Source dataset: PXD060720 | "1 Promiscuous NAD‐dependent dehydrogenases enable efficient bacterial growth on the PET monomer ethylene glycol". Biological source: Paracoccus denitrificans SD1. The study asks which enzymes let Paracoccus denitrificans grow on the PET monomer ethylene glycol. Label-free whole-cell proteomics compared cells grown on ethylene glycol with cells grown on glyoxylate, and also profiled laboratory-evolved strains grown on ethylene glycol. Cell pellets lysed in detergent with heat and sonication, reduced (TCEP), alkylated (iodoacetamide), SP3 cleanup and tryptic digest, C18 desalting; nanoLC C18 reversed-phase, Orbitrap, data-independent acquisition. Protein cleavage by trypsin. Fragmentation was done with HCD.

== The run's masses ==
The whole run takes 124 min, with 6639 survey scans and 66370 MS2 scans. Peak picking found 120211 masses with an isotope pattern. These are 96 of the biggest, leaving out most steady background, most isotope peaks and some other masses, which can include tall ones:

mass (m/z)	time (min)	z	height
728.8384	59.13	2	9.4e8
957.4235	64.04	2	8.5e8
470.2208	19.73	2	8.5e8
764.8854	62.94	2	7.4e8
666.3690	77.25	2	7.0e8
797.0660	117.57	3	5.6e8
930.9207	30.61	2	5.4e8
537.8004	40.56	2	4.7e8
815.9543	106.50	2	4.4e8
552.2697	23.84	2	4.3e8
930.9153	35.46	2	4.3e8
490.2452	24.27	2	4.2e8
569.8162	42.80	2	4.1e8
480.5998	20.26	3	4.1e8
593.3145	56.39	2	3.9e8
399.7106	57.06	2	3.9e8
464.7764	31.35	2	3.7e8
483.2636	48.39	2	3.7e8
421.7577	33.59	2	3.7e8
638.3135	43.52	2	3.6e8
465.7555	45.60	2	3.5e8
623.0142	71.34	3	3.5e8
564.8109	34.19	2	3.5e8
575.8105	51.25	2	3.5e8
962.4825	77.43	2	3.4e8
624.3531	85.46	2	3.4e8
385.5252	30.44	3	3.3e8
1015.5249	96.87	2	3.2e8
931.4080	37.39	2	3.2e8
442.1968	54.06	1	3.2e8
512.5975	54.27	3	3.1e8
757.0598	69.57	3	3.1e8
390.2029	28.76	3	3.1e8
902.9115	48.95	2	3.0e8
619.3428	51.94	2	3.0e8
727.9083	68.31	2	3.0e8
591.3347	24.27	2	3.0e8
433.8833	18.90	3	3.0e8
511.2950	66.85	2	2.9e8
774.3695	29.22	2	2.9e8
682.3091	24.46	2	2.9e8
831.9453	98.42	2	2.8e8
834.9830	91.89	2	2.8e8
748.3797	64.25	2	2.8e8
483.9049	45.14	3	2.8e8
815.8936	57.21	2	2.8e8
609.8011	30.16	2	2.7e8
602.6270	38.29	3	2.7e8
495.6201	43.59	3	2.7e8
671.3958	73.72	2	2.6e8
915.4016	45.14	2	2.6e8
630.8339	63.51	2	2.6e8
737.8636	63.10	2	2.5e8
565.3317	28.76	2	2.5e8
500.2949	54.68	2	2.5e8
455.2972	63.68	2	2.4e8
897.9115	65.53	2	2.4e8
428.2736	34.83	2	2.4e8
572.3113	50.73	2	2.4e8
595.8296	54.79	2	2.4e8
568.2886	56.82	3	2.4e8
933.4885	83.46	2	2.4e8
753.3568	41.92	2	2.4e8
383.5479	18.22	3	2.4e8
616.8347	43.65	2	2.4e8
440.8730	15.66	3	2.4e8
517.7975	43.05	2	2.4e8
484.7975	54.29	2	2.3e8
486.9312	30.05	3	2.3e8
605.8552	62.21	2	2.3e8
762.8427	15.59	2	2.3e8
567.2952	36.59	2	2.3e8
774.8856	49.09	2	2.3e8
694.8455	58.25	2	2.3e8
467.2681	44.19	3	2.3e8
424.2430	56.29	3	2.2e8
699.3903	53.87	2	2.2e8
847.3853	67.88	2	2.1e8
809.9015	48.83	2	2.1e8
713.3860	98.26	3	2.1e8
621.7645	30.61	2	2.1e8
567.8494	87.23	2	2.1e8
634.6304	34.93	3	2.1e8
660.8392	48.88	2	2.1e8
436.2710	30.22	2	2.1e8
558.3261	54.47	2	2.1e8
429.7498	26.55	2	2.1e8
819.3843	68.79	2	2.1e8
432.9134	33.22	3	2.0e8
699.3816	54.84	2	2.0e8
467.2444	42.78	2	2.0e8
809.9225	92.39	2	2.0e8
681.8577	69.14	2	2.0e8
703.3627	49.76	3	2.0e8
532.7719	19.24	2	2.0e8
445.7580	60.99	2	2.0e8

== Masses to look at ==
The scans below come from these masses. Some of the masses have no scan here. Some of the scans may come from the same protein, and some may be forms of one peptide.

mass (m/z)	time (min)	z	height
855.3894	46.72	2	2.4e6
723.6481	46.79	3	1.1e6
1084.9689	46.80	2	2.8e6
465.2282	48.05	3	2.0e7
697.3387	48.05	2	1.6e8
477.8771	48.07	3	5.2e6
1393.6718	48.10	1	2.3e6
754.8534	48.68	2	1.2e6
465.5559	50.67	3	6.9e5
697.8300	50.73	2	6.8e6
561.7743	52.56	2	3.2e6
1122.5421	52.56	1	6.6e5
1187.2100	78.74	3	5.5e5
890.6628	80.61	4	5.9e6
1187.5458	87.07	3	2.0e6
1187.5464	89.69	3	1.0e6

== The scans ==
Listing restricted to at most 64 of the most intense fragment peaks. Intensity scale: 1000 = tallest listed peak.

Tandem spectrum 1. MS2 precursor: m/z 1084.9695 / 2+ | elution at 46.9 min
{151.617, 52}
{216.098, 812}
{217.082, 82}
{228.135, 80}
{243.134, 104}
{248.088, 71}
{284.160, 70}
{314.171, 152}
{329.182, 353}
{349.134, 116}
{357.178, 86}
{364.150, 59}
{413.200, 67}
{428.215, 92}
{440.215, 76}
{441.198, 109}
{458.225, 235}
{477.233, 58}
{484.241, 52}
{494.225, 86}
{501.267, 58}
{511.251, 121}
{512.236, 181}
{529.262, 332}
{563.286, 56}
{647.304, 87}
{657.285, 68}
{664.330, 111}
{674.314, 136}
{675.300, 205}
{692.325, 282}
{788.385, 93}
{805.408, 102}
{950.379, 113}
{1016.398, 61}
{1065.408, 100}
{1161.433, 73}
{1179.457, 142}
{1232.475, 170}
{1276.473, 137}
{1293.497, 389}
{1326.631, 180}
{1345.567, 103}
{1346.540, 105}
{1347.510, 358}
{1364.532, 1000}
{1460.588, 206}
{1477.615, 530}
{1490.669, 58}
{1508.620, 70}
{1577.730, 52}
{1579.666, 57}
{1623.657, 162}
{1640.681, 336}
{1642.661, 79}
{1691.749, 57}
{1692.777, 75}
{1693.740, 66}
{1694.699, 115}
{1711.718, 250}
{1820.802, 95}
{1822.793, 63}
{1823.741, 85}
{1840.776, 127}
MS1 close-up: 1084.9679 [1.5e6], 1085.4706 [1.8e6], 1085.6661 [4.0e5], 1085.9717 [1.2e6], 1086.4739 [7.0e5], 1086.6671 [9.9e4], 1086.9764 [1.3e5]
Ions assigned:
m/z 1364.532: y12
m/z 216.098: b2
m/z 1477.615: y13
m/z 1293.497: y11
m/z 1347.510: y12-NH3
m/z 329.182: b3
m/z 1640.681: y14
m/z 529.262: b5
m/z 692.325: b6
m/z 1711.718: y15
m/z 458.225: b4
m/z 1460.588: y13-NH3
m/z 675.300: b6-NH3
m/z 512.236: b5-NH3
m/z 1623.657: y14-NH3
m/z 314.171: int(LEA)
m/z 1179.457: y10
m/z 1276.473: y11-NH3
m/z 674.314: b6-H2O
m/z 511.251: b5-H2O
m/z 349.134: y3
m/z 1694.699: y15-NH3
m/z 950.379: y8
m/z 664.330: a6
m/z 441.198: b4-NH3
m/z 243.134: int(LE)
m/z 805.408: b7
m/z 1065.408: y9
m/z 1820.802: b16
m/z 788.385: b7-NH3
m/z 428.215: int(NLEA)
m/z 357.178: int(NLE)
m/z 1823.741: y16-NH3
m/z 217.082: int(TD)
m/z 228.135: int(NL)
m/z 440.215: b4-H2O
m/z 1161.433: y10-H2O
m/z 248.088: y2
m/z 364.150: int(EAY)
m/z 477.233: int(LEAY)
m/z 501.267: a5
m/z 1691.749: b15
m/z 1577.730: b14
ID: TNLEAYIANNDRDSNETDN, probability 0.99

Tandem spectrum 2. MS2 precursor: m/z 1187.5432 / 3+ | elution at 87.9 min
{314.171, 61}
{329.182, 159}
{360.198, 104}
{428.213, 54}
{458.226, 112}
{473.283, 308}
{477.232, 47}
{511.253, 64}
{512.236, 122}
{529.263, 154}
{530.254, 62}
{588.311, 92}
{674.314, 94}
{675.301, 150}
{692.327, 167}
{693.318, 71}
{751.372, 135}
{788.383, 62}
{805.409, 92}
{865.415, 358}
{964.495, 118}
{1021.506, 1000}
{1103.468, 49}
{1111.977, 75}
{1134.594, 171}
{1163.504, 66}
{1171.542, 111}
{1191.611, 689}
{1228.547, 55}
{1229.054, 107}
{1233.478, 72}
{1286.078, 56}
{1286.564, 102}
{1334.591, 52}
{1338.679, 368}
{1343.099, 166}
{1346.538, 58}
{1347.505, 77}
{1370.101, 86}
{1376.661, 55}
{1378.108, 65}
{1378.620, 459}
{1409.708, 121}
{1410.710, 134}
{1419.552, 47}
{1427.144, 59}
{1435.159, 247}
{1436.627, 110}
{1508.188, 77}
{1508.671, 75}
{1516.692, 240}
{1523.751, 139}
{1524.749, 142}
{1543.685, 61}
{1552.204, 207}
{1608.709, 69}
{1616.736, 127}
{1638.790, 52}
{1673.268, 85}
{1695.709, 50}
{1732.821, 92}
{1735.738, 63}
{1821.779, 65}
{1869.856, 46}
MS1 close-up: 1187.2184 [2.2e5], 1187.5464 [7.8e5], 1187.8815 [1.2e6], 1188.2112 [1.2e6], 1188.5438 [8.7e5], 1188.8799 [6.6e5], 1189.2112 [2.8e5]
Compared with scan 1, this peptide measures about 1391.68 Da heavier. Shared peaks include that scan's b3, b4, b5, b6 and b7.
Ions assigned:
m/z 1021.506: y10
m/z 1191.611: y12
m/z 1378.620: y26^2+
m/z 1338.679: y13
m/z 865.415: y8
m/z 473.283: y5
m/z 1435.159: y27^2+
m/z 1516.692: y28^2+
m/z 1552.204: y29^2+
m/z 1134.594: y11
m/z 692.327: b6
m/z 1343.099: y25^2+
m/z 329.182: b3
m/z 529.263: b5
m/z 675.301: b6-NH3
m/z 1524.749: y15 isotope
m/z 1523.751: y15
m/z 751.372: y7
m/z 1410.710: y14 isotope
m/z 1616.736: y30^2+
m/z 512.236: b5-NH3
m/z 1409.708: y14
m/z 964.495: y9
m/z 458.226: b4
m/z 1171.542: y22^2+
m/z 1229.054: y23^2+
m/z 360.198: y4
m/z 674.314: b6-H2O
m/z 588.311: y6
m/z 805.409: b7
m/z 1370.101: y26-NH3^2+
m/z 1673.268: y31^2+
m/z 1508.188: y28-NH3^2+
m/z 1111.977: b20^2+
m/z 1821.779: b16
m/z 511.253: y10^2+
m/z 788.383: b7-NH3
m/z 1543.685: y29-NH3^2+
m/z 314.171: int(LEA)
m/z 1286.078: y24^2+
m/z 428.213: int(NLEA)
m/z 1334.591: y25-NH3^2+
m/z 1638.790: y16
m/z 1103.468: b20-NH3^2+
m/z 477.232: int(LEAY)
ID: TNLEAYIANNDRDSN[+0.9840]ETDNAFGIGVNYDLGGAR, probability 0.80; alternatively TNLEAYIANN[+0.9840]DRDSNETDNAFGIGVNYDLGGAR, probability 0.05; alternatively TNLEAYIANNDRDSNETDN[+0.9840]AFGIGVNYDLGGAR, probability 0.05
The site of the modification is ambiguous.

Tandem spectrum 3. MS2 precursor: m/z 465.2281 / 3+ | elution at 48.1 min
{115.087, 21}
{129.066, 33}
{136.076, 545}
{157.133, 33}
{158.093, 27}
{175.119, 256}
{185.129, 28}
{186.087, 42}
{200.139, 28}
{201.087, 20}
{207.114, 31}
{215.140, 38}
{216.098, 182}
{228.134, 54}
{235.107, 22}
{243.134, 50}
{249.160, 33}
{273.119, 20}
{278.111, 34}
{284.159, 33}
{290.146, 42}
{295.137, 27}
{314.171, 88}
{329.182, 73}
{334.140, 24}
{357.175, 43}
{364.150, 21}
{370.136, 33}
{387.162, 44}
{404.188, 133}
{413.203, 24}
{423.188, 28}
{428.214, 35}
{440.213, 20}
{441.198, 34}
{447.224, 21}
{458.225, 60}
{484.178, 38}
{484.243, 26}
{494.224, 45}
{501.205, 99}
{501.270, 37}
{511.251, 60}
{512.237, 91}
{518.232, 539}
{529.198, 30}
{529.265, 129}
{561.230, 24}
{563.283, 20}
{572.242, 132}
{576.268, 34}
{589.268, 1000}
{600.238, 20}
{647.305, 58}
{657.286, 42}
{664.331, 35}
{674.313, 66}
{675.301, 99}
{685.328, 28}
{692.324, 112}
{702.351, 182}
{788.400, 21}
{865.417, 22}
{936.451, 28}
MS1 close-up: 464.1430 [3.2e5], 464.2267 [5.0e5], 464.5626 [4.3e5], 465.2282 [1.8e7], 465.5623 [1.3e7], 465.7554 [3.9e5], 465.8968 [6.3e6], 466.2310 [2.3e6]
Relative to scan 1, the neutral mass is about 775.26 Da lighter. The peaks in common include scan 1's b2, b3, b4, b5 and b6. Moved by the same mass: that scan's y8 to 175.119 (y1 here), y9 to 290.146 (y2 here), y10 to 404.188 (y3 here), y11 to 518.232 (y4 here), y12 to 589.268 (y5 here).
Ions assigned:
m/z 589.268: y5
m/z 136.076: imm. Y
m/z 518.232: y4
m/z 175.119: y1
m/z 216.098: b2
m/z 702.351: y6
m/z 404.188: y3
m/z 572.242: y5-NH3
m/z 529.265: b5
m/z 692.324: b6
m/z 501.205: y4-NH3
m/z 675.301: b6-NH3
m/z 512.237: b5-NH3
m/z 314.171: int(LEA)
m/z 329.182: b3
m/z 674.313: b6-H2O
m/z 511.251: b5-H2O
m/z 458.225: b4
m/z 228.134: int(NL)
m/z 243.134: int(LE)
m/z 387.162: y3-NH3
m/z 357.175: int(NLE)
m/z 290.146: y2
m/z 186.087: int(AN)
m/z 215.140: int(LE-CO)
m/z 501.270: a5
m/z 428.214: int(NLEA)
m/z 664.331: a6
m/z 441.198: b4-NH3
m/z 157.133: int(IA-CO)
m/z 207.114: int(AY-CO)
m/z 200.139: int(NL-CO)
m/z 685.328: y6-NH3
m/z 936.451: y8
m/z 185.129: int(IA)
m/z 158.093: y1-NH3
m/z 295.137: y5^2+
m/z 235.107: int(AY)
m/z 865.417: y7
m/z 364.150: int(EAY)
m/z 201.087: int(EA)
m/z 440.213: b4-H2O
m/z 273.119: y2-NH3
ID: TNLEAYIANNDR, probability 0.99

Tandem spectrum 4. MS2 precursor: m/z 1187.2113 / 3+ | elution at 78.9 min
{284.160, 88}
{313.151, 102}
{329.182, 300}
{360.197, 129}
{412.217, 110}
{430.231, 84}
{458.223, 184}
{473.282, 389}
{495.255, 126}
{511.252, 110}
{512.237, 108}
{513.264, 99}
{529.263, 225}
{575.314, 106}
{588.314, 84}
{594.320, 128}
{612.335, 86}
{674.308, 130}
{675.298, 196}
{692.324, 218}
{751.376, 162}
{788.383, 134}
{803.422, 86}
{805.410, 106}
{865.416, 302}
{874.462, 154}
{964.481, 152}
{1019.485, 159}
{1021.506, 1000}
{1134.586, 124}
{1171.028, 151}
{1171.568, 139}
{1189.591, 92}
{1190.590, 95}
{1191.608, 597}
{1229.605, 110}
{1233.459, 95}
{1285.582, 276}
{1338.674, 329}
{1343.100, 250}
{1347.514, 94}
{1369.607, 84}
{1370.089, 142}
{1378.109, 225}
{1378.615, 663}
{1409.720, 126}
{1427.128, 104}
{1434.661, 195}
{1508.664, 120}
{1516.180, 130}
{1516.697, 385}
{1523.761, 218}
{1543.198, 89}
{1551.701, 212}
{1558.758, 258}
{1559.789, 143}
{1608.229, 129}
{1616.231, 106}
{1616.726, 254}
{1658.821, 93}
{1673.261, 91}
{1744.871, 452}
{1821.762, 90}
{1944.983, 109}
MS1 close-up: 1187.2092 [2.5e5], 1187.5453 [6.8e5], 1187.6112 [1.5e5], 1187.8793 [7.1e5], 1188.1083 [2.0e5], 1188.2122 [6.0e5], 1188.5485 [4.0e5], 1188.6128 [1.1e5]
Against scan 1, the neutral mass is about 1390.69 Da heavier. Shared peaks include that scan's b3, b4, b5, b6 and b7.
Ions assigned:
m/z 1021.506: y10
m/z 1378.615: y26^2+ isotope
m/z 1191.608: y12
m/z 473.282: y5
m/z 1338.674: y13
m/z 865.416: y8
m/z 329.182: b3
m/z 1285.582: y24^2+
m/z 1616.726: y30^2+ isotope
m/z 1378.109: y26^2+
m/z 529.263: b5
m/z 692.324: b6
m/z 1523.761: y15
m/z 1551.701: y29^2+
m/z 675.298: b6-NH3
m/z 1434.661: y27^2+
m/z 458.223: b4
m/z 751.376: y7
m/z 964.481: y9
m/z 1171.028: y22^2+
m/z 788.383: b7-NH3
m/z 674.308: b6-H2O
m/z 1516.180: y28^2+
m/z 360.197: y4
m/z 1409.720: y14
m/z 1134.586: y11
m/z 511.252: y10^2+
m/z 512.237: b5-NH3
m/z 805.410: b7
m/z 1616.231: y30^2+
m/z 1543.198: y29-NH3^2+
m/z 430.231: a4
m/z 588.314: y6
m/z 1369.607: y26-NH3^2+
ID: TNLEAYIANNDRDSNETDNAFGIGVNYDLGGAR, probability 0.99

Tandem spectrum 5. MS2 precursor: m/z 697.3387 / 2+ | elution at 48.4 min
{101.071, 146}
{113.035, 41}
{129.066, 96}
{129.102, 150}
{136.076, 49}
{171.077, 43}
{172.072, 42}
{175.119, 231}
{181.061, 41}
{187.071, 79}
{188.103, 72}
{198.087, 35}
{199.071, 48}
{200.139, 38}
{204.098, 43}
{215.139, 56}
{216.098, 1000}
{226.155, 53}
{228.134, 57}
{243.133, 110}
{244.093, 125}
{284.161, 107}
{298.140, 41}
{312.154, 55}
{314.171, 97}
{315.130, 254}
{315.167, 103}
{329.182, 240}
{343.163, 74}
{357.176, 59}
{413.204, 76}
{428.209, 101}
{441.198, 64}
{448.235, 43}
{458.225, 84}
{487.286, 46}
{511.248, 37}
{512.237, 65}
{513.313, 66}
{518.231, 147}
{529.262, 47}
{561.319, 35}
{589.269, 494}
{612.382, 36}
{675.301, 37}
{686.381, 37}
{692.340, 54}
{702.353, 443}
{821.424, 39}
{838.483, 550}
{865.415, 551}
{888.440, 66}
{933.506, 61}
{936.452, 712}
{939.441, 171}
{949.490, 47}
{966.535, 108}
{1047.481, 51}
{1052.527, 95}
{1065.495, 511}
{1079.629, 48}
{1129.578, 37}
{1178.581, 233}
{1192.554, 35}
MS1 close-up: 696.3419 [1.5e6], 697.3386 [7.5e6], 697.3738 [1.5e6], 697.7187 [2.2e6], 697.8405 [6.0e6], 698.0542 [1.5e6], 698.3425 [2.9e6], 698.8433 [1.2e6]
Same neutral mass as scan 3, in a different charge state and at about the same time. The peaks in common include scan 3's b4, b5, y1, y4, y5, y6, y7 and y8.
Ions assigned:
m/z 216.098: b2
m/z 936.452: y8
m/z 865.415: y7
m/z 1065.495: y9
m/z 589.269: y5
m/z 702.353: y6
m/z 329.182: b3
m/z 1178.581: y10
m/z 175.119: y1
m/z 518.231: y4
m/z 243.133: int(LE)
m/z 314.171: int(LEA)
m/z 458.225: b4
m/z 188.103: a2
m/z 512.237: b5-NH3
m/z 441.198: b4-NH3
m/z 357.176: int(NLE)
m/z 228.134: int(NL)
m/z 215.139: int(LE-CO)
m/z 312.154: b3-NH3
m/z 1047.481: y9-H2O
m/z 136.076: imm. Y
m/z 199.071: b2-NH3
m/z 529.262: b5
m/z 200.139: int(NL-CO)
m/z 675.301: b6-NH3
m/z 511.248: b5-H2O
m/z 198.087: b2-H2O
ID: TNLEAYIANNDR, probability 0.99

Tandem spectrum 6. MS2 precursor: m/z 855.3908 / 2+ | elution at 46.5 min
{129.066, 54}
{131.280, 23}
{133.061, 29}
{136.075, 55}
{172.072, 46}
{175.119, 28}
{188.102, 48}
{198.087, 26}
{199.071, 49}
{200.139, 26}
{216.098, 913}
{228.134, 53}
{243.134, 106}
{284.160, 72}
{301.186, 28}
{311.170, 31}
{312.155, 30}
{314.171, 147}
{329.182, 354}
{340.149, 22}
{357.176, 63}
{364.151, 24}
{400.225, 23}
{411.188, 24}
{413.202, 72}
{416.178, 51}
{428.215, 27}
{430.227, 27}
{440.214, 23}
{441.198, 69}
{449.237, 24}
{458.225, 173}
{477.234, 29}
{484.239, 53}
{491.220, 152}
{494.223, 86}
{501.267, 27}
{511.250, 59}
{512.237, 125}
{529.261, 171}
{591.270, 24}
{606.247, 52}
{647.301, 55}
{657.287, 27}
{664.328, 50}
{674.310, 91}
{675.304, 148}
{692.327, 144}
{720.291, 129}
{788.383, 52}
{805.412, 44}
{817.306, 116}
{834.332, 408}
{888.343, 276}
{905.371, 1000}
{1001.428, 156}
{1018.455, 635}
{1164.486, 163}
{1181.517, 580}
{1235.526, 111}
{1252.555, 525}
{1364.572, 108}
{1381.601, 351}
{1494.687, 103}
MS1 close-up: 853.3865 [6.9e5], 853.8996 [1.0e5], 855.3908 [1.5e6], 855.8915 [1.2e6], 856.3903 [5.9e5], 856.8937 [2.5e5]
Compared with scan 5, this peptide measures about 316.10 Da heavier. Recurring here: scan 5's b2, b3, b4 and b5. Shifted by that mass: that scan's y1 to 491.220 (y4 here), y4 to 834.332 (y7 here), y5 to 905.371 (y8 here), y6 to 1018.455 (y9 here), y7 to 1181.517 (y10 here).
Ions assigned:
m/z 905.371: y8
m/z 216.098: b2
m/z 1018.455: y9
m/z 1181.517: y10
m/z 1252.555: y11
m/z 834.332: y7
m/z 329.182: b3
m/z 1381.601: y12
m/z 888.343: y8-NH3
m/z 458.225: b4
m/z 529.261: b5
m/z 1164.486: y10-NH3
m/z 1001.428: y9-NH3
m/z 491.220: y4
m/z 675.304: b6-NH3
m/z 314.171: int(LEA)
m/z 692.327: b6
m/z 720.291: y6
m/z 512.237: b5-NH3
m/z 817.306: y7-NH3
m/z 1235.526: y11-NH3
m/z 1364.572: y12-NH3
m/z 243.134: int(LE)
m/z 1494.687: y13
m/z 674.310: b6-H2O
m/z 441.198: b4-NH3
m/z 357.176: int(NLE)
m/z 511.250: b5-H2O
m/z 136.075: imm. Y
m/z 228.134: int(NL)
m/z 788.383: b7-NH3
m/z 606.247: y5
m/z 664.328: a6
m/z 199.071: b2-NH3
m/z 188.102: a2
m/z 805.412: b7
m/z 311.170: b3-H2O
m/z 312.155: b3-NH3
m/z 133.061: y1
m/z 477.234: int(LEAY)
m/z 301.186: a3
m/z 428.215: int(NLEA)
m/z 501.267: a5
m/z 430.227: a4
m/z 200.139: int(NL-CO)
m/z 198.087: b2-H2O
m/z 364.151: int(EAY)
m/z 440.214: b4-H2O
ID: TNLEAYIANNDRDSN, probability 0.99

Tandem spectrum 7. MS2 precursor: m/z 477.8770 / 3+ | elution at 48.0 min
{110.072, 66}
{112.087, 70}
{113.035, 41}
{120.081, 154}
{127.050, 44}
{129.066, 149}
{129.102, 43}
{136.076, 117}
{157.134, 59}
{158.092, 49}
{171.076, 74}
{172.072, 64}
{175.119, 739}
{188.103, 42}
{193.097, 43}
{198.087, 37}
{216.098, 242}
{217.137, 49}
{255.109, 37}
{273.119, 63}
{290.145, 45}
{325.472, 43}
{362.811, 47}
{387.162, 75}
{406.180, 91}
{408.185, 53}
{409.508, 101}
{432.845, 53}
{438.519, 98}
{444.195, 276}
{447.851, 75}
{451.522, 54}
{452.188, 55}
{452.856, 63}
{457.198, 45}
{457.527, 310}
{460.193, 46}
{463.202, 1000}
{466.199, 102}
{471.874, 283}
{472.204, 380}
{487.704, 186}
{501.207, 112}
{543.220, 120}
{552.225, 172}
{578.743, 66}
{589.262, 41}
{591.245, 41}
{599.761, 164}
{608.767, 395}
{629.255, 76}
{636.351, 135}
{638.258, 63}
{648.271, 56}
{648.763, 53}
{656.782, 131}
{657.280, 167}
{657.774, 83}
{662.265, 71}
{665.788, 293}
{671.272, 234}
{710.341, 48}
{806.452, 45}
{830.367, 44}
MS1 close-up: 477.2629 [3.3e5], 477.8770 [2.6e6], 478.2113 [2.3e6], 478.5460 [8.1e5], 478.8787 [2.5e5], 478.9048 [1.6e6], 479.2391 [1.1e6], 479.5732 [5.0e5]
Ions assigned: nothing assigned
ID: no peptide assigned

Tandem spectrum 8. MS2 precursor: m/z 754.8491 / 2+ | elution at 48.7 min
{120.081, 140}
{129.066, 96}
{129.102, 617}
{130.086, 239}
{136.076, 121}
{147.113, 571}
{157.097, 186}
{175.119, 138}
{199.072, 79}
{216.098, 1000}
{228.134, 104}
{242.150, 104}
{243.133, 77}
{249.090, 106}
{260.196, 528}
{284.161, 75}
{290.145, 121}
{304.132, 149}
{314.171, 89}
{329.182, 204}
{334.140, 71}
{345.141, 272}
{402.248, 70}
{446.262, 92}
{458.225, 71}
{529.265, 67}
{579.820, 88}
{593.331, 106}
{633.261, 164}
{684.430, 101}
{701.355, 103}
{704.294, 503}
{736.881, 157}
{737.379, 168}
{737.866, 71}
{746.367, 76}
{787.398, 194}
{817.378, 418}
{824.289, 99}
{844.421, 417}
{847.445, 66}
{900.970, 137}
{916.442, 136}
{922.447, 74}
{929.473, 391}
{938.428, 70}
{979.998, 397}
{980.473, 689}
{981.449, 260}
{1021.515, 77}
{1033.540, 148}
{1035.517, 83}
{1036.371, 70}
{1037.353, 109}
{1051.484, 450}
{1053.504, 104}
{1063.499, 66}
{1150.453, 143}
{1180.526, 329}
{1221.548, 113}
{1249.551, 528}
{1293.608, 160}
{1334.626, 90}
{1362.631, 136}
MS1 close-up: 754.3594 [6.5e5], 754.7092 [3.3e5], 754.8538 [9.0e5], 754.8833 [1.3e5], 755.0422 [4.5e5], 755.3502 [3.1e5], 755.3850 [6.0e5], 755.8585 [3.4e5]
Compared with scan 5, the neutral mass is about 115.02 Da heavier. Shared peaks include scan 5's b2, b3, b4 and b5. Shifted by that mass: that scan's y1 to 290.145 (y2 here), y4 to 633.261 (y5 here), y5 to 704.294 (y6 here), y6 to 817.378 (y7 here), y8 to 1051.484 (y9 here).
Ions assigned:
m/z 216.098: b2
m/z 704.294: y6
m/z 1051.484: y9
m/z 817.378: y7
m/z 1180.526: y10
m/z 329.182: b3
m/z 787.398: b7-H2O
m/z 633.261: y5
m/z 1293.608: y11
m/z 136.076: imm. Y
m/z 290.145: y2
m/z 314.171: int(LEA)
m/z 199.072: b2-NH3
m/z 458.225: b4
m/z 529.265: b5
ID: TNLEAYIANNDRD, probability 0.99

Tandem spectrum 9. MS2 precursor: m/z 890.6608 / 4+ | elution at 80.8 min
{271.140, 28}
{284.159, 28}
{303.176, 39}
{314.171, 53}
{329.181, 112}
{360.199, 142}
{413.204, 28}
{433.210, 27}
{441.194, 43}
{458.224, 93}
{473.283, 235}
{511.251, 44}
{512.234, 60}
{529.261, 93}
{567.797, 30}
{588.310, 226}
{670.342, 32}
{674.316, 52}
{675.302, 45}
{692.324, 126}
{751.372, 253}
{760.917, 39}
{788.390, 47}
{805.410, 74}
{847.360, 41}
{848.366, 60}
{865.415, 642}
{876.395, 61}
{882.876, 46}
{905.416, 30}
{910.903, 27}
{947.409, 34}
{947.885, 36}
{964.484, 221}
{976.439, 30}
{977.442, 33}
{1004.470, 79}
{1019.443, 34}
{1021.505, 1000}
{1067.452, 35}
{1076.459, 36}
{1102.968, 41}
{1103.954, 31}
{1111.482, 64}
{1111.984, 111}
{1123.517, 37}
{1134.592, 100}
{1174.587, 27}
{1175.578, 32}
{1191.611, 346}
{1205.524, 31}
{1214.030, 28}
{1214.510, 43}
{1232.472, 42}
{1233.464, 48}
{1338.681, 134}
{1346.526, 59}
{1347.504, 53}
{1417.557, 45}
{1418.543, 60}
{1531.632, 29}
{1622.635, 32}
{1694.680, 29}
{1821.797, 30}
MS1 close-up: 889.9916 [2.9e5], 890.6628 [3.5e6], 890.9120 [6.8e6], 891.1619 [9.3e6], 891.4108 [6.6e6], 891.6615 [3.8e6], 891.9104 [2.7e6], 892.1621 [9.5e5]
Same neutral mass as scan 4, in a different charge state, but 2 min later. The peaks in common include that scan's y7, y8, y9, y10, y10^2+, y11, y12 and y13.
Ions assigned:
m/z 1021.505: y10
m/z 865.415: y8
m/z 1191.611: y12
m/z 751.372: y7
m/z 473.283: y5
m/z 588.310: y6
m/z 964.484: y9
m/z 360.199: y4
m/z 1338.681: y13
m/z 692.324: b6
m/z 329.181: b3
m/z 1111.984: b20^2+ isotope
m/z 1134.592: y11
m/z 458.224: b4
m/z 529.261: b5
m/z 1004.470: y10-NH3
m/z 805.410: b7
m/z 1111.482: b20^2+
m/z 512.234: b5-NH3
m/z 314.171: int(LEA)
m/z 674.316: b6-H2O
m/z 675.302: b6-NH3
m/z 511.251: y10^2+
m/z 441.194: b4-NH3
m/z 1102.968: b20-NH3^2+
m/z 303.176: y3
m/z 1067.452: b19-NH3^2+
m/z 567.797: y11^2+
m/z 271.140: int(GVN)
m/z 1174.587: y12-NH3
m/z 910.903: b16^2+
m/z 433.210: y8^2+
ID: TNLEAYIANNDRDSNETDNAFGIGVNYDLGGAR, probability 0.99

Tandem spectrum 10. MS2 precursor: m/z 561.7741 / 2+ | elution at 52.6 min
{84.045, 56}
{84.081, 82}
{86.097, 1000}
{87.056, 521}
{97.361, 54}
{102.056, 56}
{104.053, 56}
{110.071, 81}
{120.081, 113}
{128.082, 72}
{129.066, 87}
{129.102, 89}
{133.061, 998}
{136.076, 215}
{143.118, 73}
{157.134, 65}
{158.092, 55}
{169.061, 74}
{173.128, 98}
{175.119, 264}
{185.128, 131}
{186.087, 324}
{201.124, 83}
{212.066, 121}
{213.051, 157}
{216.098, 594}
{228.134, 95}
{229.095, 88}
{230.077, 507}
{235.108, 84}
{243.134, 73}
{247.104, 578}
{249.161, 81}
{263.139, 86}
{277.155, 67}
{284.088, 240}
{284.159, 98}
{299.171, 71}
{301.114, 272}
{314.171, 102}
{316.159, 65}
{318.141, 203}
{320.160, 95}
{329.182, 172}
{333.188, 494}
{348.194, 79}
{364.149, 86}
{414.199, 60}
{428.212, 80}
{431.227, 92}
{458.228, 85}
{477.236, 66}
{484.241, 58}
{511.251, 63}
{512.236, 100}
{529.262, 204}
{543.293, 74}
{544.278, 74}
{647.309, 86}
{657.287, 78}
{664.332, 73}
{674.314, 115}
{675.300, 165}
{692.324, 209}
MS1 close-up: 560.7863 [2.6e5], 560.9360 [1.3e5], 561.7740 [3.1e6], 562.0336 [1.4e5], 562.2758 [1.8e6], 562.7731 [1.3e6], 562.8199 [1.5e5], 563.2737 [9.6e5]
Against scan 3, the neutral mass is about 271.13 Da lighter. Recurring here: scan 3's b2, b3, b4, b5 and b6. Shifted by that mass: that scan's y3 to 133.061 (y1 here), y4 to 247.104 (y2 here), y5 to 318.141 (y3 here), y6 to 431.227 (y4 here).
Ions assigned:
m/z 86.097: imm. L/I
m/z 133.061: y1
m/z 216.098: b2
m/z 247.104: y2
m/z 87.056: imm. N
m/z 230.077: y2-NH3
m/z 186.087: int(AN)
m/z 301.114: y3-NH3
m/z 136.076: imm. Y
m/z 692.324: b6
m/z 529.262: b5
m/z 318.141: y3
m/z 329.182: b3
m/z 675.300: b6-NH3
m/z 185.128: int(IA)
m/z 674.314: b6-H2O
m/z 314.171: int(LEA)
m/z 512.236: b5-NH3
m/z 228.134: int(NL)
m/z 431.227: y4
m/z 229.095: y2-H2O
m/z 364.149: int(EAY)
m/z 458.228: b4
m/z 235.108: int(AY)
m/z 249.161: int(YI-CO)
m/z 428.212: int(NLEA)
m/z 348.194: int(AYI)
m/z 243.134: int(LE)
m/z 664.332: a6
m/z 299.171: int(IAN)
m/z 277.155: int(YI)
m/z 477.236: int(LEAY)
m/z 157.134: int(IA-CO)
m/z 511.251: b5-H2O
m/z 414.199: y4-NH3
m/z 102.056: imm. E
m/z 84.045: imm. E-H2O
m/z 158.092: int(AN-CO)
ID: TNLEAYIANN, probability 0.99

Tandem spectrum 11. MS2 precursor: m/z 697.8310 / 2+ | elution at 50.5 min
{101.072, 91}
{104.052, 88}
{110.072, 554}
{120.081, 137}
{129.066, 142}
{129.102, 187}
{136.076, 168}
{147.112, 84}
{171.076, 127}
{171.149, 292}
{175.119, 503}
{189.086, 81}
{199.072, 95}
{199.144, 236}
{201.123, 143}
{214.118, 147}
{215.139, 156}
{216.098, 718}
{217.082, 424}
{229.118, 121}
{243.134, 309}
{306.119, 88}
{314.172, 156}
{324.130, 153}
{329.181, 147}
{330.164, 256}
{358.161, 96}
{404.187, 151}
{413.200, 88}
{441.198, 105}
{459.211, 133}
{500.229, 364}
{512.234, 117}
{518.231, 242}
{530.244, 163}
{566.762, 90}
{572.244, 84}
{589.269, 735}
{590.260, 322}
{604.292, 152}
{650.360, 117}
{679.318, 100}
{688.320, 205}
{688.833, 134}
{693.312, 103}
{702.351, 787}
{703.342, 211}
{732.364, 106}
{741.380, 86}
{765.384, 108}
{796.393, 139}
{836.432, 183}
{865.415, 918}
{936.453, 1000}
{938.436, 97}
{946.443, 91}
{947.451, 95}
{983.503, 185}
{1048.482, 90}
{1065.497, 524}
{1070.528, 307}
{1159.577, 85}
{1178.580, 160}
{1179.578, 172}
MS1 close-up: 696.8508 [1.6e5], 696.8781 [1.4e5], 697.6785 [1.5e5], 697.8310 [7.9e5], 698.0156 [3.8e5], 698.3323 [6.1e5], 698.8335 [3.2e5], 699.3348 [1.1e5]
Compared with scan 5, the neutral mass is about 0.98 Da heavier. Shared peaks include that scan's y1, y4, y5, y6, y7, y8, y9 and y10. Shifted by that mass: scan 5's b2 to 217.082, b3 to 330.164, b4 to 459.211, b5 to 530.244.
Ions assigned:
m/z 936.453: y8
m/z 865.415: y7
m/z 702.351: y6
m/z 589.269: y5
m/z 1065.497: y9
m/z 175.119: y1
m/z 217.082: b2
m/z 243.134: int(LE)
m/z 330.164: b3
m/z 518.231: y4
m/z 1179.578: y10 isotope
m/z 136.076: imm. Y
m/z 530.244: b5
m/z 1178.580: y10
m/z 215.139: int(LE-CO)
m/z 314.172: int(LEA)
m/z 404.187: y3
m/z 201.123: int(N[+0.9840]L-CO)
m/z 688.833: prec-H2O^2+
m/z 459.211: b4
m/z 229.118: int(N[+0.9840]L)
m/z 512.234: b5-H2O
m/z 441.198: b4-H2O
m/z 693.312: b6
m/z 358.161: int(N[+0.9840]LE)
m/z 199.072: b2-H2O
m/z 572.244: y5-NH3
m/z 189.086: a2
ID: TN[+0.9840]LEAYIANNDR, probability 0.95

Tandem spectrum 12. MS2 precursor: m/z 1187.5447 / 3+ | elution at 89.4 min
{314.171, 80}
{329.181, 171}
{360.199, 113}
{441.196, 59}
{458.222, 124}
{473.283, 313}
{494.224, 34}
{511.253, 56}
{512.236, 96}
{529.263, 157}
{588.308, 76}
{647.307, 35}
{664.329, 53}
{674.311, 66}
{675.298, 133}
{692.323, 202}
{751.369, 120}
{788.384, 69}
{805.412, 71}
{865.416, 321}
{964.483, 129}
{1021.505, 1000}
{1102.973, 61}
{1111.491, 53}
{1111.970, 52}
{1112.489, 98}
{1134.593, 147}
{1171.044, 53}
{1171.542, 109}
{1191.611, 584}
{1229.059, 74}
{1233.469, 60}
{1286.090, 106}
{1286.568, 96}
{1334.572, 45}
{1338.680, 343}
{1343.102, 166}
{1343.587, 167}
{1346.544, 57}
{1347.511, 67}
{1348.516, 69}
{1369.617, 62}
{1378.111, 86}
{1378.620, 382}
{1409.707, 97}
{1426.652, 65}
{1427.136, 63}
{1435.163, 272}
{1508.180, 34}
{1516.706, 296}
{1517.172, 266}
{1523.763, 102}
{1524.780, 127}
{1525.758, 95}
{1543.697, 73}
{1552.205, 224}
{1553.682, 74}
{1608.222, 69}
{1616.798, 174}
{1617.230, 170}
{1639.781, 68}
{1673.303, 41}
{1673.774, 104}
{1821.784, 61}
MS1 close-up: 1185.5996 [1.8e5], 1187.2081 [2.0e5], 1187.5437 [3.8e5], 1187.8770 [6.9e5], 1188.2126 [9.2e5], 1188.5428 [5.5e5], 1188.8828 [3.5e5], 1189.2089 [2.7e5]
Relative to scan 9, the neutral mass is about 1.00 Da heavier. Shared peaks include that scan's y7, y8, y9, y10, y10^2+, y11, y12 and y13. Moved by the same mass, divided by the ion's charge: scan 9's b20^2+ to 1111.970.
Ions assigned:
m/z 1021.505: y10
m/z 1191.611: y12
m/z 1378.620: y26^2+
m/z 1338.680: y13
m/z 865.416: y8
m/z 473.283: y5
m/z 1516.706: y28^2+
m/z 1435.163: y27^2+
m/z 1552.205: y29^2+
m/z 692.323: b6
m/z 329.181: b3
m/z 1343.102: y25^2+
m/z 529.263: b5
m/z 1134.593: y11
m/z 675.298: b6-NH3
m/z 964.483: y9
m/z 458.222: b4
m/z 751.369: y7
m/z 360.199: y4
m/z 1171.542: y22^2+
m/z 1286.090: y24^2+
m/z 1523.763: y15
m/z 1409.707: y14
m/z 512.236: b5-NH3
m/z 314.171: int(LEA)
m/z 588.308: y6
m/z 1229.059: y23^2+
m/z 1543.697: y29-NH3^2+
m/z 805.412: b7
m/z 1608.222: y30-NH3^2+
m/z 788.384: b7-NH3
m/z 674.311: b6-H2O
m/z 1426.652: y27-NH3^2+
m/z 1369.617: y26-H2O^2+
m/z 1821.784: b16
m/z 1102.973: b20-H2O^2+
m/z 441.196: b4-NH3
m/z 511.253: y10^2+
m/z 664.329: a6
m/z 1111.970: b20^2+
m/z 1334.572: y25-NH3^2+
m/z 1508.180: y28-NH3^2+
ID: TNLEAYIANNDRDSN[+0.9840]ETDNAFGIGVNYDLGGAR, probability 0.55; alternatively TNLEAYIANN[+0.9840]DRDSNETDNAFGIGVNYDLGGAR, probability 0.25; alternatively TNLEAYIAN[+0.9840]NDRDSNETDNAFGIGVNYDLGGAR, probability 0.10
The site of the modification is ambiguous.

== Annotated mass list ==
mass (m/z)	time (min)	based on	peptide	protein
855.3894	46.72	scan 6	TNLEAYIANNDRDSN	Outer membrane porin (A1B5Q3)
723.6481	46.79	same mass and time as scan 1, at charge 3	TNLEAYIANNDRDSNETDN	Outer membrane porin (A1B5Q3)
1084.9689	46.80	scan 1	TNLEAYIANNDRDSNETDN	Outer membrane porin (A1B5Q3)
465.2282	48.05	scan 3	TNLEAYIANNDR	Outer membrane porin (A1B5Q3)
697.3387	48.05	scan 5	TNLEAYIANNDR	Outer membrane porin (A1B5Q3)
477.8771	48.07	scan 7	unknown	-
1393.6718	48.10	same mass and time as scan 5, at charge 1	TNLEAYIANNDR	Outer membrane porin (A1B5Q3)
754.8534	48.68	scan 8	TNLEAYIANNDRD	Outer membrane porin (A1B5Q3)
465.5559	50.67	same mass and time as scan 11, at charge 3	TN[+0.9840]LEAYIANNDR	Outer membrane porin (A1B5Q3)
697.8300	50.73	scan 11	TN[+0.9840]LEAYIANNDR	Outer membrane porin (A1B5Q3)
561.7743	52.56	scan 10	TNLEAYIANN	Outer membrane porin (A1B5Q3)
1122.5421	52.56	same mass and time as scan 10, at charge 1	TNLEAYIANN	Outer membrane porin (A1B5Q3)
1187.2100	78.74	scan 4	TNLEAYIANNDRDSNETDNAFGIGVNYDLGGAR	Outer membrane porin (A1B5Q3)
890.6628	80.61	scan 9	TNLEAYIANNDRDSNETDNAFGIGVNYDLGGAR	Outer membrane porin (A1B5Q3)
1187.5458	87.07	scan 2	TNLEAYIANNDRDSN[+0.9840]ETDNAFGIGVNYDLGGAR (site uncertain)	Outer membrane porin (A1B5Q3)
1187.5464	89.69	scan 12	TNLEAYIANNDRDSN[+0.9840]ETDNAFGIGVNYDLGGAR (site uncertain)	Outer membrane porin (A1B5Q3)

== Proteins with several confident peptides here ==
- Scans 1, 2, 3, 4, 5, 6, 8, 9, 10, 11 and 12: 6 peptides of Outer membrane porin (Pden_2763, A1B5Q3). These scans cover residues 318-350 of its 373 residues.